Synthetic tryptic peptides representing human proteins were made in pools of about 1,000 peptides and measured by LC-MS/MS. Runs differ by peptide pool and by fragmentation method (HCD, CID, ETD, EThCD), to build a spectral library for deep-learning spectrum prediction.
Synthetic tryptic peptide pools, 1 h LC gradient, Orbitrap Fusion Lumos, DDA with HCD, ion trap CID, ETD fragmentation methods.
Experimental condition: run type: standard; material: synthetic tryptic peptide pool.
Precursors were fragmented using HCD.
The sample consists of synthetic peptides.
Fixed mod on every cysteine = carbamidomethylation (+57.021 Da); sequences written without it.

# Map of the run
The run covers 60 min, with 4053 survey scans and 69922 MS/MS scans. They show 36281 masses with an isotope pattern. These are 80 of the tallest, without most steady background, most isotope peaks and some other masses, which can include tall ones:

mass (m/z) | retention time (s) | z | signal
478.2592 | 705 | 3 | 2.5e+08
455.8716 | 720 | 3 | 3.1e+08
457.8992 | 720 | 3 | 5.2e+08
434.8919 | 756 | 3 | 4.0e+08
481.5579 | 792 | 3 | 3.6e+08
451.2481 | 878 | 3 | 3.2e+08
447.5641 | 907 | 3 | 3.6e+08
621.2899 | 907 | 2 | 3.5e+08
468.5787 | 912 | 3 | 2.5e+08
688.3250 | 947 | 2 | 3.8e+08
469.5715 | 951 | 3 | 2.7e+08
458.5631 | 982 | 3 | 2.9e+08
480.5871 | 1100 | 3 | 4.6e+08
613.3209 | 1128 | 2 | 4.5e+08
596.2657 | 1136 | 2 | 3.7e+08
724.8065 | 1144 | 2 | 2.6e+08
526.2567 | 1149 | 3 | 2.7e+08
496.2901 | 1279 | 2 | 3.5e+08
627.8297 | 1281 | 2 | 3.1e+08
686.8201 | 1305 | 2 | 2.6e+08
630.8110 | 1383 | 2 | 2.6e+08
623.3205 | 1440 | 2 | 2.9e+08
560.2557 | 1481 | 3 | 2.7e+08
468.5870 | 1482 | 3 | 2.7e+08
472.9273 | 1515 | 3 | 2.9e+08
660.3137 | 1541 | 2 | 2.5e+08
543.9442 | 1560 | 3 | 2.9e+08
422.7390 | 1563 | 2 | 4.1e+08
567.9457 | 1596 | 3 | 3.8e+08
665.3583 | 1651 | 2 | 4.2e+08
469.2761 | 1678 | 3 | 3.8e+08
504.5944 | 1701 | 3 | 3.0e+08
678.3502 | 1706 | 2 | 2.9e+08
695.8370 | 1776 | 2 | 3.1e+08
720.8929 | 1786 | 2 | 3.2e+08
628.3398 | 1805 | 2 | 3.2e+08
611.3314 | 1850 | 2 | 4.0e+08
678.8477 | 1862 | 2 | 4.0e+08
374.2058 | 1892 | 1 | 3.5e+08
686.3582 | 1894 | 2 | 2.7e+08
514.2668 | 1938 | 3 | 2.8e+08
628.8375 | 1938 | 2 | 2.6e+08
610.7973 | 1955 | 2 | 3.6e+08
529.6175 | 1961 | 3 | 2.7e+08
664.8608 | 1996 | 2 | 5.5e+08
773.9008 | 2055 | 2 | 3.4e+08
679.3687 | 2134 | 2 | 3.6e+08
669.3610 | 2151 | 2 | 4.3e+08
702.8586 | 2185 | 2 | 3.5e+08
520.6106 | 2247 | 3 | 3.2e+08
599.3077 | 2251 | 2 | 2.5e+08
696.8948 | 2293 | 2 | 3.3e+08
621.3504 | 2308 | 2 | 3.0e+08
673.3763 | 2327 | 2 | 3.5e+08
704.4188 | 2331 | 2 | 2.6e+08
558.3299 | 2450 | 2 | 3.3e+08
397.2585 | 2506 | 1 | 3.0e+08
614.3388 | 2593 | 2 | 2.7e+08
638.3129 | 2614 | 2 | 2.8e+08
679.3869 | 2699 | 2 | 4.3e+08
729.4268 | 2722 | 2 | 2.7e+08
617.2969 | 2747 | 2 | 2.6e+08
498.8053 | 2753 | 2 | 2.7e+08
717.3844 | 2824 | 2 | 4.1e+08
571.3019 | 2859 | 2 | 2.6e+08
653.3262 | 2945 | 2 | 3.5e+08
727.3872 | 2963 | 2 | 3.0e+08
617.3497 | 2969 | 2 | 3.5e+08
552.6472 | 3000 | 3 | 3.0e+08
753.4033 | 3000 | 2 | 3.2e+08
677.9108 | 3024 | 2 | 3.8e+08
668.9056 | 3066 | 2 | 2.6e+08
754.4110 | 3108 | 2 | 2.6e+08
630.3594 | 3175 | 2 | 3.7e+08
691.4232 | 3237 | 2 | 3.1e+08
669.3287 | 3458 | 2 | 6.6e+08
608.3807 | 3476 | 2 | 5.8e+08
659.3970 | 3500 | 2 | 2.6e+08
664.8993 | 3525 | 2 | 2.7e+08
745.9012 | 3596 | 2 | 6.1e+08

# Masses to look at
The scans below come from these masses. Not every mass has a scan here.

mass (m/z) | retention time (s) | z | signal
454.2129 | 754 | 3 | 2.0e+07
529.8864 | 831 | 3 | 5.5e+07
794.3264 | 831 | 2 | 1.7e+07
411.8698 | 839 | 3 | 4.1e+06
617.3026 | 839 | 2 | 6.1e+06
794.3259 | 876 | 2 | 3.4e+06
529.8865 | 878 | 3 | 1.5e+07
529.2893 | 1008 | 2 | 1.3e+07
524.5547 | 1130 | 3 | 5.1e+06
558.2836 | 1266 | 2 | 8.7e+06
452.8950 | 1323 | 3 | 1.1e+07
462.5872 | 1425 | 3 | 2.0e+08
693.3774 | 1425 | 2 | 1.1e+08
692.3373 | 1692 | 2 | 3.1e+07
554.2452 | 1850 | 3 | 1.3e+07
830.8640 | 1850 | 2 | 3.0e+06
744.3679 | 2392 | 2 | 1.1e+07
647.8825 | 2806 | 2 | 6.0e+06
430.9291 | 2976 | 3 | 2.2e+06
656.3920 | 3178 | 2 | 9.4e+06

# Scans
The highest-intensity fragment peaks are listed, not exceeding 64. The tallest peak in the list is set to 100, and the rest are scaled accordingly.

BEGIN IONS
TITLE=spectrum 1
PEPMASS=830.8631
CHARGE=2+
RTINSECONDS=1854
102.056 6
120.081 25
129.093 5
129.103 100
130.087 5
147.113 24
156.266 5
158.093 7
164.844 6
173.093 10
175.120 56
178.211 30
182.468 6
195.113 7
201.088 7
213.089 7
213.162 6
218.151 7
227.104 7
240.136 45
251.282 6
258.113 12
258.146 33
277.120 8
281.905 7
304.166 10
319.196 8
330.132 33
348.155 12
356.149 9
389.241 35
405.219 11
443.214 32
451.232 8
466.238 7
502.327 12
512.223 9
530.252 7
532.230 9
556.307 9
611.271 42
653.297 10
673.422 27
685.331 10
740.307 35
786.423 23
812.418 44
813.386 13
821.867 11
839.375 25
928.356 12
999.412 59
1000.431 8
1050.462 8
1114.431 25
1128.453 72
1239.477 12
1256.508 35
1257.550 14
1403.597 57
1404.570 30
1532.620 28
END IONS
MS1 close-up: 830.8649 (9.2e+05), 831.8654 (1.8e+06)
Top hit: KEFQECVECFER
Est. probability: 99%
Annotation: Imm-E at 102.056, Imm-F at 120.081, y1-NH3 at 158.093, y1 at 175.120, b2-H2O at 240.136, internal QE at 258.113, b2 at 258.146, internal EF at 277.120, y2 at 304.166, b3 at 405.219, y3 at 451.232, y4 at 611.271, y5 at 740.307, prec-H2O++ at 821.867, y6 at 839.375, y7 at 999.412, y7 isotope at 1000.431, b8 at 1050.462, y8 at 1128.453, y9-NH3 at 1239.477, y9 at 1256.508, y10 at 1403.597, y11 at 1532.620

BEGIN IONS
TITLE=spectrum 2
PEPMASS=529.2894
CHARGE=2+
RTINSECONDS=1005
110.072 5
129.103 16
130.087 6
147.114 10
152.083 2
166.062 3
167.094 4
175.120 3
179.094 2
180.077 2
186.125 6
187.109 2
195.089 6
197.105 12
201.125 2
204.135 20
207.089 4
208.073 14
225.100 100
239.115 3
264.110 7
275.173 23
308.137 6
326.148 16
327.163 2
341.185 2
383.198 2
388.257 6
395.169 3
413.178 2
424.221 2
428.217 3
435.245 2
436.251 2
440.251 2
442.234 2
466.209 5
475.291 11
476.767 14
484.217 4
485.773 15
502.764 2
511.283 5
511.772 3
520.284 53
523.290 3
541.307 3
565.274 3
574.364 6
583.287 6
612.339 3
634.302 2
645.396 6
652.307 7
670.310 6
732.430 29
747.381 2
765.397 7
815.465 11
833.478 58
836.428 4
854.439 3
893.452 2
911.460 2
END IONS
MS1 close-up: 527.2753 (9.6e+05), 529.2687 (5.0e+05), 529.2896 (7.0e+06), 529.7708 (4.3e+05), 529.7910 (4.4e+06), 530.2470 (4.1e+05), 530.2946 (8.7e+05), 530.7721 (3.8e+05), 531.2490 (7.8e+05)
Top hit: SHTSAVSIAGK
Est. probability: 99%
Annotation: Imm-H at 110.072, y1-H2O at 129.103, y1-NH3 at 130.087, y1 at 147.114, y2-H2O at 186.125, y2-NH3 at 187.109, a2 at 197.105, internal SI at 201.125, y2 at 204.135, b2-H2O at 207.089, b2 at 225.100, internal HT at 239.115, y3 at 275.173, b3-H2O at 308.137, b3 at 326.148, b8-H2O++ at 383.198, y4 at 388.257, b4-H2O at 395.169, b4 at 413.178, b5-H2O at 466.209, y5 at 475.291, y10-H2O++ at 476.767, b5 at 484.217, y10++ at 485.773, prec-H2O++ at 520.284, b6-H2O at 565.274, y6 at 574.364, b6 at 583.287, y7 at 645.396, b7-H2O at 652.307, y8 at 732.430, b8-H2O at 765.397, y9-H2O at 815.465, y9 at 833.478, b9-H2O at 836.428, b9 at 854.439, b10-H2O at 893.452, b10 at 911.460

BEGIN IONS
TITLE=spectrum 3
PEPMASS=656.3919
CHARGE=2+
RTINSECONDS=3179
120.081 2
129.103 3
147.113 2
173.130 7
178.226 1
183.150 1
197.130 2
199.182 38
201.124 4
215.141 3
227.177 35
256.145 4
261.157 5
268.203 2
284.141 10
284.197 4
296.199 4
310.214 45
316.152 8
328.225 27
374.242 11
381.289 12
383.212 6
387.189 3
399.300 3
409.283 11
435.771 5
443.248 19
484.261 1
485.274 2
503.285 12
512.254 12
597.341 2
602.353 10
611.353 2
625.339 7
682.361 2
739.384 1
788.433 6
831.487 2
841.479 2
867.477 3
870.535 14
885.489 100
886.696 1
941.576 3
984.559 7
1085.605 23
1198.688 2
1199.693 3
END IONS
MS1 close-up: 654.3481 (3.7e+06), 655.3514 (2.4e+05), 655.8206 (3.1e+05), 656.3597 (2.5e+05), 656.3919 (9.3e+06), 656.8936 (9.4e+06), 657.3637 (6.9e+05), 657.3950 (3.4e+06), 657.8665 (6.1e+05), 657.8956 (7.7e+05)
Top hit: ILTVPWVELGGK
Est. probability: 99%
Annotation: y1-H2O at 129.103, y1 at 147.113, internal TV-CO at 173.130, internal VP at 197.130, a2 at 199.182, internal TV at 201.124, internal LT at 215.141, b2 at 227.177, internal PW-CO at 256.145, y3 at 261.157, internal PW at 284.141, b3-H2O at 310.214, b3 at 328.225, y4 at 374.242, internal VPW at 383.212, b4-H2O at 409.283, y8++ at 443.248, internal TVPW at 484.261, y5-H2O at 485.274, y5 at 503.285, internal PWVE at 512.254, y6 at 602.353, internal PWVEL at 625.339, internal PWVELG at 682.361, y7 at 788.433, y8-H2O at 867.477, y8 at 885.489, y9 at 984.559, y10 at 1085.605, y11 at 1198.688, y11 isotope at 1199.693

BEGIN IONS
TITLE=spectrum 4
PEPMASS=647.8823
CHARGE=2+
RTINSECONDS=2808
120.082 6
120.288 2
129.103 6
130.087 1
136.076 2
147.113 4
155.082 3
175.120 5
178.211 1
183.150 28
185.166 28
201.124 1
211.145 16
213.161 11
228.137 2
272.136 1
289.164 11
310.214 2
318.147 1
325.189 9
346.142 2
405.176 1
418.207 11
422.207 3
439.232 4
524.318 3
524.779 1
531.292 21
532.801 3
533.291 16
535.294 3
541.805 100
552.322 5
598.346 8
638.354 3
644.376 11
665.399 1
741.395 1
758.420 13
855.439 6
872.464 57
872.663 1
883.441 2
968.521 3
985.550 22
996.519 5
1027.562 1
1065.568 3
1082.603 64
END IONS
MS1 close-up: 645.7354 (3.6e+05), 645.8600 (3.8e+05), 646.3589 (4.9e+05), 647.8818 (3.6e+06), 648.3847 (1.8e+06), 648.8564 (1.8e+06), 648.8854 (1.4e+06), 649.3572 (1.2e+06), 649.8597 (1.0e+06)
Top hit: LPVLNNLLENR
Est. probability: 99%
Annotation: y1 at 175.120, a2 at 183.150, internal VL-CO at 185.166, b2 at 211.145, internal VL at 213.161, internal LN at 228.137, y2-NH3 at 272.136, y2 at 289.164, b3 at 310.214, y3 at 418.207, y4 at 531.292, y5 at 644.376, y6-NH3 at 741.395, y6 at 758.420, y7-NH3 at 855.439, y7 at 872.464, y8-NH3 at 968.521, y8 at 985.550

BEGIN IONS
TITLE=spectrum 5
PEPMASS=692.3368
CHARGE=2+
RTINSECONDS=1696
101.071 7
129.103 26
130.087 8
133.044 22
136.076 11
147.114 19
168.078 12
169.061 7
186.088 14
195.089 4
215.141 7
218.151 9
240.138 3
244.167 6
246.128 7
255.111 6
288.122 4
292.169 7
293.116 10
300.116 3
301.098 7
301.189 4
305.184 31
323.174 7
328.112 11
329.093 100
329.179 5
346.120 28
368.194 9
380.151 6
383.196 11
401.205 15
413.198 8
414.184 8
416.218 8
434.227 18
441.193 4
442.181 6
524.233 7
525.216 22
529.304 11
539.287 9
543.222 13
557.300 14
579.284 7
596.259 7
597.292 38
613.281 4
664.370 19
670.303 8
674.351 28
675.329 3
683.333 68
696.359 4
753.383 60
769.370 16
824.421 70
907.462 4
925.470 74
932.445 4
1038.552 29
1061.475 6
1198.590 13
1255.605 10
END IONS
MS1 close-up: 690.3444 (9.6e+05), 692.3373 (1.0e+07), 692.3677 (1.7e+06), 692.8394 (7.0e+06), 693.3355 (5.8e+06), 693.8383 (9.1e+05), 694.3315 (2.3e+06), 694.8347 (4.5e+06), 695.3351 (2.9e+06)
Top hit: QGCLTAGVYESAK
Est. probability: 99%
Annotation: a1 at 101.071, y1-H2O at 129.103, y1-NH3 at 130.087, Imm-C(cam) at 133.044, Imm-Y at 136.076, y1 at 147.114, b2-H2O at 168.078, b2-NH3 at 169.061, b2 at 186.088, internal LT at 215.141, y2 at 218.151, internal ESA at 288.122, internal YE at 293.116, y3 at 305.184, b3-H2O at 328.112, b3-NH3 at 329.093, internal TAGV at 329.179, b3 at 346.120, y7-H2O++ at 368.194, internal YES at 380.151, y4-H2O at 416.218, y4 at 434.227, b4-H2O at 441.193, b4-NH3 at 442.181, b5-NH3 at 543.222, y5-H2O at 579.284, y5 at 597.292, b6-H2O at 613.281, b7-H2O at 670.303, prec-H2O++ at 683.333, y6 at 696.359, y7 at 753.383, b8-H2O at 769.370, y8 at 824.421, y9-H2O at 907.462, y9 at 925.470, b9-H2O at 932.445, y10 at 1038.552, b10-H2O at 1061.475, y11 at 1198.590, y12 at 1255.605

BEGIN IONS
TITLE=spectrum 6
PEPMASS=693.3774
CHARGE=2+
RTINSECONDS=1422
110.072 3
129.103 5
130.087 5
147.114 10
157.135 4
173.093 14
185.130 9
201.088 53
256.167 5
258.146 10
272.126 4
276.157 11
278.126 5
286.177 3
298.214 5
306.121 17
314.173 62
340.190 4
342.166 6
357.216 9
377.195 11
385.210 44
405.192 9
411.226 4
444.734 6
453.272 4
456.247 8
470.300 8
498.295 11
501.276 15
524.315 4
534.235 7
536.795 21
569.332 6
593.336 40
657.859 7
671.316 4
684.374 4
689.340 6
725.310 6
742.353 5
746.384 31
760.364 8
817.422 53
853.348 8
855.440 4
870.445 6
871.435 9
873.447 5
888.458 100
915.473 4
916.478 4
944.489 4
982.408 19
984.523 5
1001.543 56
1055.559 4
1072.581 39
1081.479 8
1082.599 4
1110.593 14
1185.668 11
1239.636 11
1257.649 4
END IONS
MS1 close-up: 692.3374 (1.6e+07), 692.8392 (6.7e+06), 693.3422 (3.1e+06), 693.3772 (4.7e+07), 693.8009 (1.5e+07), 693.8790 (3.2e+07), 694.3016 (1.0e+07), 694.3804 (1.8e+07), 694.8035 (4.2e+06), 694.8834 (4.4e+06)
Top hit: AELALAAGRQEEK
Est. probability: 99%
Annotation: y1-H2O at 129.103, y1-NH3 at 130.087, y1 at 147.114, internal LA-CO at 157.135, a2 at 173.093, internal LA at 185.130, b2 at 201.088, internal ALA at 256.167, y2-H2O at 258.146, y2 at 276.157, a3 at 286.177, internal LAL at 298.214, b3 at 314.173, a4 at 357.216, b4 at 385.210, y8++ at 444.734, a5 at 470.300, b5 at 498.295, y9++ at 501.276, y10++ at 536.795, b6 at 569.332, y11++ at 593.336, y12++ at 657.859, prec-H2O++ at 684.374, y6 at 746.384, y7 at 817.422, y8-H2O at 870.445, y8-NH3 at 871.435, y8 at 888.458, y9-NH3 at 984.523, y9 at 1001.543, y10-NH3 at 1055.559, y10 at 1072.581, a11 at 1082.599, b11 at 1110.593, y11 at 1185.668, b12 at 1239.636

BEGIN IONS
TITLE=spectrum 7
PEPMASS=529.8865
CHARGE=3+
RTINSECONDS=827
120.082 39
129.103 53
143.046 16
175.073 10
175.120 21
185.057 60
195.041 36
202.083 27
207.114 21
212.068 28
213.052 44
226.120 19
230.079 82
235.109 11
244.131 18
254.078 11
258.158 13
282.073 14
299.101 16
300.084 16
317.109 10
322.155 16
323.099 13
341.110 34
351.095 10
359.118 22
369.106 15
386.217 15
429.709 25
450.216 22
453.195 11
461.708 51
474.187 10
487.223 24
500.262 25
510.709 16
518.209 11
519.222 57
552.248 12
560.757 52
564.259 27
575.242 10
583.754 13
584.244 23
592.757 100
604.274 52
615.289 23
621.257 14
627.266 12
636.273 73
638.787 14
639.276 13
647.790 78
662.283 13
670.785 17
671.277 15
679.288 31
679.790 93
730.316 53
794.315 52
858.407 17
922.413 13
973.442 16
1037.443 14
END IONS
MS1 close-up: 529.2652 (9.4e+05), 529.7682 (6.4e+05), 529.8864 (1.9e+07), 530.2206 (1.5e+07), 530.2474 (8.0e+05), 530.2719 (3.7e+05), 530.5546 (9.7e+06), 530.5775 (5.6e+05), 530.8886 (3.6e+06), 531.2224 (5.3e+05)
Top hit: DNSSFDKDDNQM[Oxidation]R
Est. probability: 99%
Annotation: Imm-F at 120.082, internal SS at 175.073, y1 at 175.120, a2 at 202.083, internal SF-CO at 207.114, b2-H2O at 212.068, b2-NH3 at 213.052, b2 at 230.079, internal SF at 235.109, internal DK at 244.131, y2-CH4SO at 258.158, b3-H2O at 299.101, b3-NH3 at 300.084, b3 at 317.109, y2 at 322.155, y3-CH4SO at 386.217, y7-CH4SO++ at 429.709, y3 at 450.216, y7-NH3++ at 453.195, y7++ at 461.708, internal DKDD at 474.187, y8-CH4SO++ at 487.223, y4-CH4SO at 500.262, y8-NH3++ at 510.709, y8++ at 519.222, y9-CH4SO++ at 560.757, y4 at 564.259, y9-H2O++ at 583.754, y9-NH3++ at 584.244, y9++ at 592.757, y10-CH4SO++ at 604.274, y5-CH4SO at 615.289, y10-H2O++ at 627.266, y10++ at 636.273, y11-CH4SO++ at 647.790, y11-H2O++ at 670.785, y11-NH3++ at 671.277, y5 at 679.288, y11++ at 679.790, y6-CH4SO at 730.316, prec++ at 794.315, y7-CH4SO at 858.407, y7 at 922.413, y8-CH4SO at 973.442, y8 at 1037.443

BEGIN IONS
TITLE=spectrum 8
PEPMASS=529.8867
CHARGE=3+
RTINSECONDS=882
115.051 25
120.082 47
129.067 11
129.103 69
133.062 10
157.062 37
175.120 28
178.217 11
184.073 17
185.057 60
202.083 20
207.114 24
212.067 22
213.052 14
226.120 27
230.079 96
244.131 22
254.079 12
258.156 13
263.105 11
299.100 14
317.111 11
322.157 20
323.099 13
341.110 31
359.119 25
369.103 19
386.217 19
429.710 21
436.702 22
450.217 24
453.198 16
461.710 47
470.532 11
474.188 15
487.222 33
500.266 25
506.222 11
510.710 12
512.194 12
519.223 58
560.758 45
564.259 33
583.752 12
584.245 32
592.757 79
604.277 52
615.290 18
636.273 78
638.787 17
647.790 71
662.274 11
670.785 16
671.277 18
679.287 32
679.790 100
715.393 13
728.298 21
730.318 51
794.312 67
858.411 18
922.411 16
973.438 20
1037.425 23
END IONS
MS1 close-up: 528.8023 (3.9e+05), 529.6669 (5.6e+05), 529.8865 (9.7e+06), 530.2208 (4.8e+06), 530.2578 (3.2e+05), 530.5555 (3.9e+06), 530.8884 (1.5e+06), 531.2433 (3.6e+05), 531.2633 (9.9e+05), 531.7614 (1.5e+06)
Same precursor as scan 7. The peaks in common include that scan's y4, y5, y7, y7++, y8++, y9++, y10++ and y11++.
Top hit: DNSSFDKDDNQM[Oxidation]R
Est. probability: 99%
Annotation: Imm-F at 120.082, y1 at 175.120, a2 at 202.083, b2-H2O at 212.067, b2-NH3 at 213.052, b2 at 230.079, internal DK at 244.131, y2-CH4SO at 258.156, internal FD at 263.105, b3-H2O at 299.100, b3 at 317.111, y2 at 322.157, y3-CH4SO at 386.217, y7-CH4SO++ at 429.710, y3 at 450.217, y7-NH3++ at 453.198, y7++ at 461.710, internal DKDD at 474.188, y8-CH4SO++ at 487.222, y4-CH4SO at 500.266, internal FDKD at 506.222, y8-NH3++ at 510.710, y8++ at 519.223, y9-CH4SO++ at 560.758, y4 at 564.259, y9-H2O++ at 583.752, y9-NH3++ at 584.245, y9++ at 592.757, y10-CH4SO++ at 604.277, y5-CH4SO at 615.290, y10++ at 636.273, y11-CH4SO++ at 647.790, y11-H2O++ at 670.785, y11-NH3++ at 671.277, y5 at 679.287, y11++ at 679.790, y12-NH3++ at 728.298, y6-CH4SO at 730.318, y7-CH4SO at 858.411, y7 at 922.411, y8-CH4SO at 973.438

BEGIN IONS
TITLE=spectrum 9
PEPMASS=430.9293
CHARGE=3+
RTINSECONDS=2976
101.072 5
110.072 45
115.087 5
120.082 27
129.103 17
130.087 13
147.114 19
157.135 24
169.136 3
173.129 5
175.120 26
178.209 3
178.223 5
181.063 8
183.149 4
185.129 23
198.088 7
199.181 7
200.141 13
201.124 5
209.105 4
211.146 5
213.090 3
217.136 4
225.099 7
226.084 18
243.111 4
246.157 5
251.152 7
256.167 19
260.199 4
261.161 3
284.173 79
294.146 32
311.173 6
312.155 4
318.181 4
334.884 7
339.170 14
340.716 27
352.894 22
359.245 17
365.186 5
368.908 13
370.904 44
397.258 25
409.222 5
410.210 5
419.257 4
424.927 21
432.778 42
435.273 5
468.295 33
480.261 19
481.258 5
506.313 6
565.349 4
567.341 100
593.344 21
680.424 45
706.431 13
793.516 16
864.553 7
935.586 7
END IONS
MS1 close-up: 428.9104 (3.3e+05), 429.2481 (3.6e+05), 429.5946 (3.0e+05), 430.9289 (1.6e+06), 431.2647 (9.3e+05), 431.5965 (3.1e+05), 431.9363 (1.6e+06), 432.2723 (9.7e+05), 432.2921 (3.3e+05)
Top hit: QNLAALLHAIAR
Est. probability: 99%
Annotation: a1 at 101.072, Imm-H at 110.072, internal LA-CO at 157.135, y1 at 175.120, internal LA at 185.129, internal HA at 209.105, b2-H2O at 225.099, b2-NH3 at 226.084, b2 at 243.111, y2 at 246.157, internal LH at 251.152, internal LAA at 256.167, y5++ at 284.173, b3-NH3 at 339.170, y6++ at 340.716, y3 at 359.245, y7++ at 397.258, b4-H2O at 409.222, b4-NH3 at 410.210, prec-H2O+++ at 424.927, y8++ at 432.778, internal ALLH at 435.273, y9++ at 468.295, b5-H2O at 480.261, b5-H2O isotope at 481.258, y5 at 567.341, b6-H2O at 593.344, y6 at 680.424, b7-H2O at 706.431, y7 at 793.516, y8 at 864.553, y9 at 935.586

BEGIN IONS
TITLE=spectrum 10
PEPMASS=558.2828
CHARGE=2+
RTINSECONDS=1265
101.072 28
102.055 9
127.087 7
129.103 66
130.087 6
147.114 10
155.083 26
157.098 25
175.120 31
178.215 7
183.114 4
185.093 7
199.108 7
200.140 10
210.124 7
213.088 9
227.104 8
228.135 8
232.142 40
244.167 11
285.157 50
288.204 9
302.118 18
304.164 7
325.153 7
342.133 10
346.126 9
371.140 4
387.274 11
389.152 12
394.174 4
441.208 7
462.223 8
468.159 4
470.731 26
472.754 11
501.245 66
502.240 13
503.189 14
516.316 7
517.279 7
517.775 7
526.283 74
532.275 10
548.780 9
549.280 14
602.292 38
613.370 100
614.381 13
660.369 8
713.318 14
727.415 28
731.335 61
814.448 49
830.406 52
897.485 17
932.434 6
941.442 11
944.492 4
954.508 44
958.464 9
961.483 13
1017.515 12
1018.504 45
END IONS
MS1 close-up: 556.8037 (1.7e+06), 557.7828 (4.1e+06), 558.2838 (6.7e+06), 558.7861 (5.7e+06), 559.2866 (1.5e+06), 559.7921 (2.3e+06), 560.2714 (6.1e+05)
Top hit: PGM[Oxidation]SNPEVIR
Est. probability: 99%
Annotation: Imm-E at 102.055, a2 at 127.087, b2 at 155.083, y1 at 175.120, y2 at 288.204, b3 at 302.118, b4-CH4SO at 325.153, b4-H2O at 371.140, y3 at 387.274, b4 at 389.152, y9-NH3++ at 501.245, b5 at 503.189, y4 at 516.316, prec-CH4SO++ at 526.283, prec-H2O++ at 549.280, y5 at 613.370, y5 isotope at 614.381, y6 at 727.415, y7 at 814.448, y8-CH4SO at 897.485, b9 at 941.442, y9-CH4SO at 954.508, y8 at 961.483, y9 at 1018.504

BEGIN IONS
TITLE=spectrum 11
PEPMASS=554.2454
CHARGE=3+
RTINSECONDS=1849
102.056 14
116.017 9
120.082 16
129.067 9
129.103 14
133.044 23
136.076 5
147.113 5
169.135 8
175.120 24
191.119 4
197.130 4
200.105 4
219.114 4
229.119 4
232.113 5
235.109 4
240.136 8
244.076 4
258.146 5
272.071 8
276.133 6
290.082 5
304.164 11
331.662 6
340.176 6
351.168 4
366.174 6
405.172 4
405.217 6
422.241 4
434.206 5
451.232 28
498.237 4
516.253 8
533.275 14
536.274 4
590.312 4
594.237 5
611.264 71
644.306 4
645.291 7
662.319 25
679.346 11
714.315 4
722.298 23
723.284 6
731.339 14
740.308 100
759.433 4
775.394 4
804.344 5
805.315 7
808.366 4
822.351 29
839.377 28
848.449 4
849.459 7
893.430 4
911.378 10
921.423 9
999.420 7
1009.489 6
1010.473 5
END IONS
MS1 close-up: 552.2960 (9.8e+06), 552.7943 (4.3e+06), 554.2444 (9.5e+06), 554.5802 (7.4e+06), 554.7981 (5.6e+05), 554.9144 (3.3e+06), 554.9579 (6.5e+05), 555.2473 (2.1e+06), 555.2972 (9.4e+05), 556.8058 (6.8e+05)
Same neutral mass as scan 1, at another charge and at about the same time. The peaks in common include scan 1's b2, b3, y1, y2, y3, y4, y5 and y6.
Top hit: KEFQECVECFER
Est. probability: 99%
Annotation: Imm-E at 102.056, Imm-F at 120.082, Imm-C(cam) at 133.044, y1 at 175.120, internal VE at 229.119, b2-H2O at 240.136, b2 at 258.146, internal EC-H2O at 272.071, internal FQ at 276.133, internal EC at 290.082, y2 at 304.164, b5++ at 331.662, b3 at 405.217, y3-NH3 at 434.206, y3 at 451.232, b4-NH3 at 516.253, b4 at 533.275, y4-NH3 at 594.237, y4 at 611.264, b5-H2O at 644.306, b5-NH3 at 645.291, b5 at 662.319, y5-H2O at 722.298, y5-NH3 at 723.284, y5 at 740.308, b6-H2O at 804.344, b6 at 822.351, y6 at 839.377, a7 at 893.430, b7 at 921.423

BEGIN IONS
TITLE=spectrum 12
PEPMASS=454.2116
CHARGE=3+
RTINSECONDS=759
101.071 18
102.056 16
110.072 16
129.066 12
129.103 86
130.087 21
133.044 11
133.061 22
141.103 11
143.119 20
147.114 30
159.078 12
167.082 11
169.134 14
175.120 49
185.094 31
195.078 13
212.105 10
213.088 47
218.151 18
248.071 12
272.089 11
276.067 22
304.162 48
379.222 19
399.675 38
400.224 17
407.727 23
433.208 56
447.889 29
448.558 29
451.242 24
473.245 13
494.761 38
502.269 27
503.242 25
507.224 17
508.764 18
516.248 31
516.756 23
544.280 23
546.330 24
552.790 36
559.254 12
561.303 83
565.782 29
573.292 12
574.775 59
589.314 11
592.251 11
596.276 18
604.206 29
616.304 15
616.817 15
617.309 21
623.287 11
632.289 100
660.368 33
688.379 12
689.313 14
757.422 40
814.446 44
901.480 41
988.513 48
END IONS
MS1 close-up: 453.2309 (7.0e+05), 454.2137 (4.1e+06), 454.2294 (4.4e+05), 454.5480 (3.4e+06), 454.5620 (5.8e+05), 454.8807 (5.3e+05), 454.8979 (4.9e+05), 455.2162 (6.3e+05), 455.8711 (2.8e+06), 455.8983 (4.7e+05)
Top hit: PDCSSGPVKEER
Est. probability: 99%
Annotation: Imm-E at 102.056, Imm-C(cam) at 133.044, y1 at 175.120, a2 at 185.094, b2-H2O at 195.078, b2 at 213.088, internal CS at 248.071, internal DC at 276.067, y2 at 304.162, y7++ at 407.727, y3 at 433.208, y8++ at 451.242, y9++ at 494.761, y4-NH3 at 544.280, y4 at 561.303, y10++ at 574.775, b6 at 604.206, y11-H2O++ at 623.287, y11++ at 632.289, y5 at 660.368, y6 at 757.422, y7 at 814.446, y8 at 901.480, y9 at 988.513

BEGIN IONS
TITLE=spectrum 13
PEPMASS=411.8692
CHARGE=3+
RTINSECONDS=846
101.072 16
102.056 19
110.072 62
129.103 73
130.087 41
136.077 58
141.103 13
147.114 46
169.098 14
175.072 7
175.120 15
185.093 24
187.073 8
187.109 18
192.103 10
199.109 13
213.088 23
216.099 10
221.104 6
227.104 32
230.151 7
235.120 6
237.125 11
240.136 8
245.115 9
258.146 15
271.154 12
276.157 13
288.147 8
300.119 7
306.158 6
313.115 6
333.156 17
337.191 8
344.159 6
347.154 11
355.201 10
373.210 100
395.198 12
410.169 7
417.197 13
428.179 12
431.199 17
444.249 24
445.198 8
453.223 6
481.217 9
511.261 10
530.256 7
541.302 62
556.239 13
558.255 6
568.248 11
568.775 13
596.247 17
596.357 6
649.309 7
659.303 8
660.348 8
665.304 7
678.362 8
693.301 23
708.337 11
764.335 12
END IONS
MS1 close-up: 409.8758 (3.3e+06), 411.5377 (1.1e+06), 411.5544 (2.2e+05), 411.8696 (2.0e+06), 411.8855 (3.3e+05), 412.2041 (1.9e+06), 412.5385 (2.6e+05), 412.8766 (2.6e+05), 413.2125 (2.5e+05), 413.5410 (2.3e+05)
Top hit: PDSQQHPAPEK
Est. probability: 99%
Annotation: Imm-Q at 101.072, Imm-E at 102.056, Imm-H at 110.072, y1-H2O at 129.103, y1-NH3 at 130.087, internal PA-CO at 141.103, y1 at 147.114, internal PA at 169.098, a2 at 185.093, y3++ at 187.109, internal PE-CO at 199.109, b2 at 213.088, internal SQ at 216.099, internal PE at 227.104, internal HP at 235.120, y2-H2O at 258.146, y5++ at 271.154, y2 at 276.157, b3 at 300.119, internal HPA at 306.158, internal SQQ at 344.159, b6++ at 347.154, y3-H2O at 355.201, y3 at 373.210, y7-NH3++ at 395.198, b4-H2O at 410.169, b4 at 428.179, b8++ at 431.199, y4 at 444.249, internal SQQH at 481.217, y9++ at 511.261, y5 at 541.302, b5 at 556.239, y10++ at 568.775, y6-H2O at 660.348, a6 at 665.304, y6 at 678.362, b6 at 693.301

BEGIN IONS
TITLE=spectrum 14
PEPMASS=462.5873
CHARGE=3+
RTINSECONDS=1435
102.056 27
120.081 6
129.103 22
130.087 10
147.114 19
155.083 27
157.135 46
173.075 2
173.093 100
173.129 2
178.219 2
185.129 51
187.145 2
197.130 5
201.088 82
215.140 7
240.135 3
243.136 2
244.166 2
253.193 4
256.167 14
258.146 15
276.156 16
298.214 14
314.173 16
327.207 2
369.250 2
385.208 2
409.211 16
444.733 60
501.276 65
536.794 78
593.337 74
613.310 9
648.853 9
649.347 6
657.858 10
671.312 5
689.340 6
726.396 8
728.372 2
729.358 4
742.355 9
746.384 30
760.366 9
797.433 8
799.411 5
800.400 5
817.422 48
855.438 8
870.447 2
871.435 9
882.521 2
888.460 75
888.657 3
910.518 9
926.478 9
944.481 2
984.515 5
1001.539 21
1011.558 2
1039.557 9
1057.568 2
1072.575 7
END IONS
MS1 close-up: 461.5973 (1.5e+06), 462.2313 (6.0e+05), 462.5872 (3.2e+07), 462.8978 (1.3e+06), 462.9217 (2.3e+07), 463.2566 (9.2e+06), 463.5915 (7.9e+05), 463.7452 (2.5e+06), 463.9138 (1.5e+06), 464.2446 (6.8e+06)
Same neutral mass as scan 6, at another charge and at about the same time. The peaks in common include scan 6's y8, y8++, y9, y9++, y10, y10++, y11++ and y12++.
Top hit: AELALAAGRQEEK
Est. probability: 99%
Annotation: Imm-E at 102.056, y1-H2O at 129.103, y1-NH3 at 130.087, y1 at 147.114, internal LA-CO at 157.135, a2 at 173.093, internal LA at 185.129, b2 at 201.088, internal EL-CO at 215.140, internal EL at 243.136, internal ALA at 256.167, y2-H2O at 258.146, y2 at 276.156, internal LAL at 298.214, b3 at 314.173, internal ALAA at 327.207, internal LALA at 369.250, b4 at 385.208, y7++ at 409.211, y8++ at 444.733, y9++ at 501.276, y10++ at 536.794, y11++ at 593.337, y12-H2O++ at 648.853, y12-NH3++ at 649.347, y12++ at 657.858, y6-H2O at 728.372, y6-NH3 at 729.358, y6 at 746.384, y7-H2O at 799.411, y7-NH3 at 800.400, y7 at 817.422, y8-H2O at 870.447, y8-NH3 at 871.435, y8 at 888.460, y9-NH3 at 984.515, y9 at 1001.539, y10 at 1072.575

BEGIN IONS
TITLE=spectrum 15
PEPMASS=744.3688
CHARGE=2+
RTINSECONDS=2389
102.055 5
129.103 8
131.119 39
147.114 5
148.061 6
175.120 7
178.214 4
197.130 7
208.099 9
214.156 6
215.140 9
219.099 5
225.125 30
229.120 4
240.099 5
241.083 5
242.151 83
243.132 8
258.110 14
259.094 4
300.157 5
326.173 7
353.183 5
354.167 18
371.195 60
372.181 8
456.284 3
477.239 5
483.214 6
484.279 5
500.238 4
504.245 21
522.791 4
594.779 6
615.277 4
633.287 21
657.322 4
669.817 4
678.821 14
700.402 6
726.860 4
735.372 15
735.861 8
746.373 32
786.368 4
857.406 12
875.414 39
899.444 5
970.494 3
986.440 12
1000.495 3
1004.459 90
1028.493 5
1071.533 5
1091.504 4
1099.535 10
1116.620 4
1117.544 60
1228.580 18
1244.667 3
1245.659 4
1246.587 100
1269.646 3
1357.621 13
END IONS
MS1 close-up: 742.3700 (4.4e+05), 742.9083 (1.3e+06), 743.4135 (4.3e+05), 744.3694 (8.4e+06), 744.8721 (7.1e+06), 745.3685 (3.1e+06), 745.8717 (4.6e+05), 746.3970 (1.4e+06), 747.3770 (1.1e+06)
Top hit: LQEIEELEREAE
Est. probability: 99%
Annotation: Imm-E at 102.055, y1 at 148.061, a2 at 214.156, internal EI-CO at 215.140, y2 at 219.099, b2-NH3 at 225.125, internal QE-H2O at 240.099, internal EE-H2O at 241.083, b2 at 242.151, internal EI at 243.132, internal QE at 258.110, internal EE at 259.094, b3-H2O at 353.183, b3-NH3 at 354.167, b3 at 371.195, internal EIE at 372.181, a4 at 456.284, b4 at 484.279, internal QEIE at 500.238, y4 at 504.245, y5-H2O at 615.277, y5 at 633.287, y11-H2O++ at 678.821, prec-NH3++ at 735.861, y6 at 746.373, y7-H2O at 857.406, y7 at 875.414, y8-H2O at 986.440, y8 at 1004.459, y9-H2O at 1099.535, y9 at 1117.544, y10-H2O at 1228.580, y10 at 1246.587, b10 at 1269.646, y11-NH3 at 1357.621

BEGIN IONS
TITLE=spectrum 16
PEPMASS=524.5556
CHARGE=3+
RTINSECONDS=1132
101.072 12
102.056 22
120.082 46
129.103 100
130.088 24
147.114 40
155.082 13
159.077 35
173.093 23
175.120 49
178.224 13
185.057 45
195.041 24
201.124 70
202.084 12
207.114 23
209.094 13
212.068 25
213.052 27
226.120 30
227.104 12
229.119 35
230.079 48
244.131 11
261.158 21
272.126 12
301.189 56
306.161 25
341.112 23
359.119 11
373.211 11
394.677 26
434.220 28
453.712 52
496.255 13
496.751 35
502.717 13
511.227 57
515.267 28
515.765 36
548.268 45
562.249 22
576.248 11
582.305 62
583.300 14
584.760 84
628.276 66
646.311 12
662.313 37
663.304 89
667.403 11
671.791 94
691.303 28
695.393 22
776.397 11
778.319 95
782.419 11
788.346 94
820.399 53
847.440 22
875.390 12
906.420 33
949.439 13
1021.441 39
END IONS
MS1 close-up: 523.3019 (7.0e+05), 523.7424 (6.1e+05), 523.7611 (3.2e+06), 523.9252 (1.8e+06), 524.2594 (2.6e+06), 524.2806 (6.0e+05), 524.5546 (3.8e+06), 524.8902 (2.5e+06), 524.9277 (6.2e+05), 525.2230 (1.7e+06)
Relative to scan 7, the neutral mass is about 15.99 Da lighter. Shared peaks include scan 7's b2 and y1. Shifted by that mass, divided by the ion's charge: that scan's y2 to 306.161, y3 to 434.220, y4 to 548.268, y7 to 906.420, y7++ to 453.712.
Top hit: DNSSFDKDDNQMR
Est. probability: 99%
Annotation: Imm-Q at 101.072, Imm-F at 120.082, y1 at 175.120, a2 at 202.084, b2-H2O at 212.068, b2-NH3 at 213.052, b2 at 230.079, internal DK at 244.131, y2 at 306.161, y3 at 434.220, y7++ at 453.712, y8-NH3++ at 502.717, y8++ at 511.227, y4 at 548.268, y9-NH3++ at 576.248, y9++ at 584.760, y10++ at 628.276, y11++ at 671.791, y6 at 778.319, y7 at 906.420, y8 at 1021.441

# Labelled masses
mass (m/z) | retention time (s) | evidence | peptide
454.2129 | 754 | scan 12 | PDCSSGPVKEER
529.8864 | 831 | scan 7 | DNSSFDKDDNQM[Oxidation]R
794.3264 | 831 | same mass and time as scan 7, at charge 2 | DNSSFDKDDNQM[Oxidation]R
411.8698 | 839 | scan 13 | PDSQQHPAPEK
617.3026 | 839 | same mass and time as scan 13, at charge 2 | PDSQQHPAPEK
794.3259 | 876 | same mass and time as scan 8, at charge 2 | DNSSFDKDDNQM[Oxidation]R
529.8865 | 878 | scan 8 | DNSSFDKDDNQM[Oxidation]R
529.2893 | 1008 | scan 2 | SHTSAVSIAGK
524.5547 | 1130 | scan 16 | DNSSFDKDDNQMR
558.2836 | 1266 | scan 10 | PGM[Oxidation]SNPEVIR
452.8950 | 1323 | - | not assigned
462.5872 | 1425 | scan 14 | AELALAAGRQEEK
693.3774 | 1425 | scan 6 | AELALAAGRQEEK
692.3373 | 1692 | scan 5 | QGCLTAGVYESAK
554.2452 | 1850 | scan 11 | KEFQECVECFER
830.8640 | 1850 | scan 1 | KEFQECVECFER
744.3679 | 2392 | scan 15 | LQEIEELEREAE
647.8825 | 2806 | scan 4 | LPVLNNLLENR
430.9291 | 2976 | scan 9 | QNLAALLHAIAR
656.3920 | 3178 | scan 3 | ILTVPWVELGGK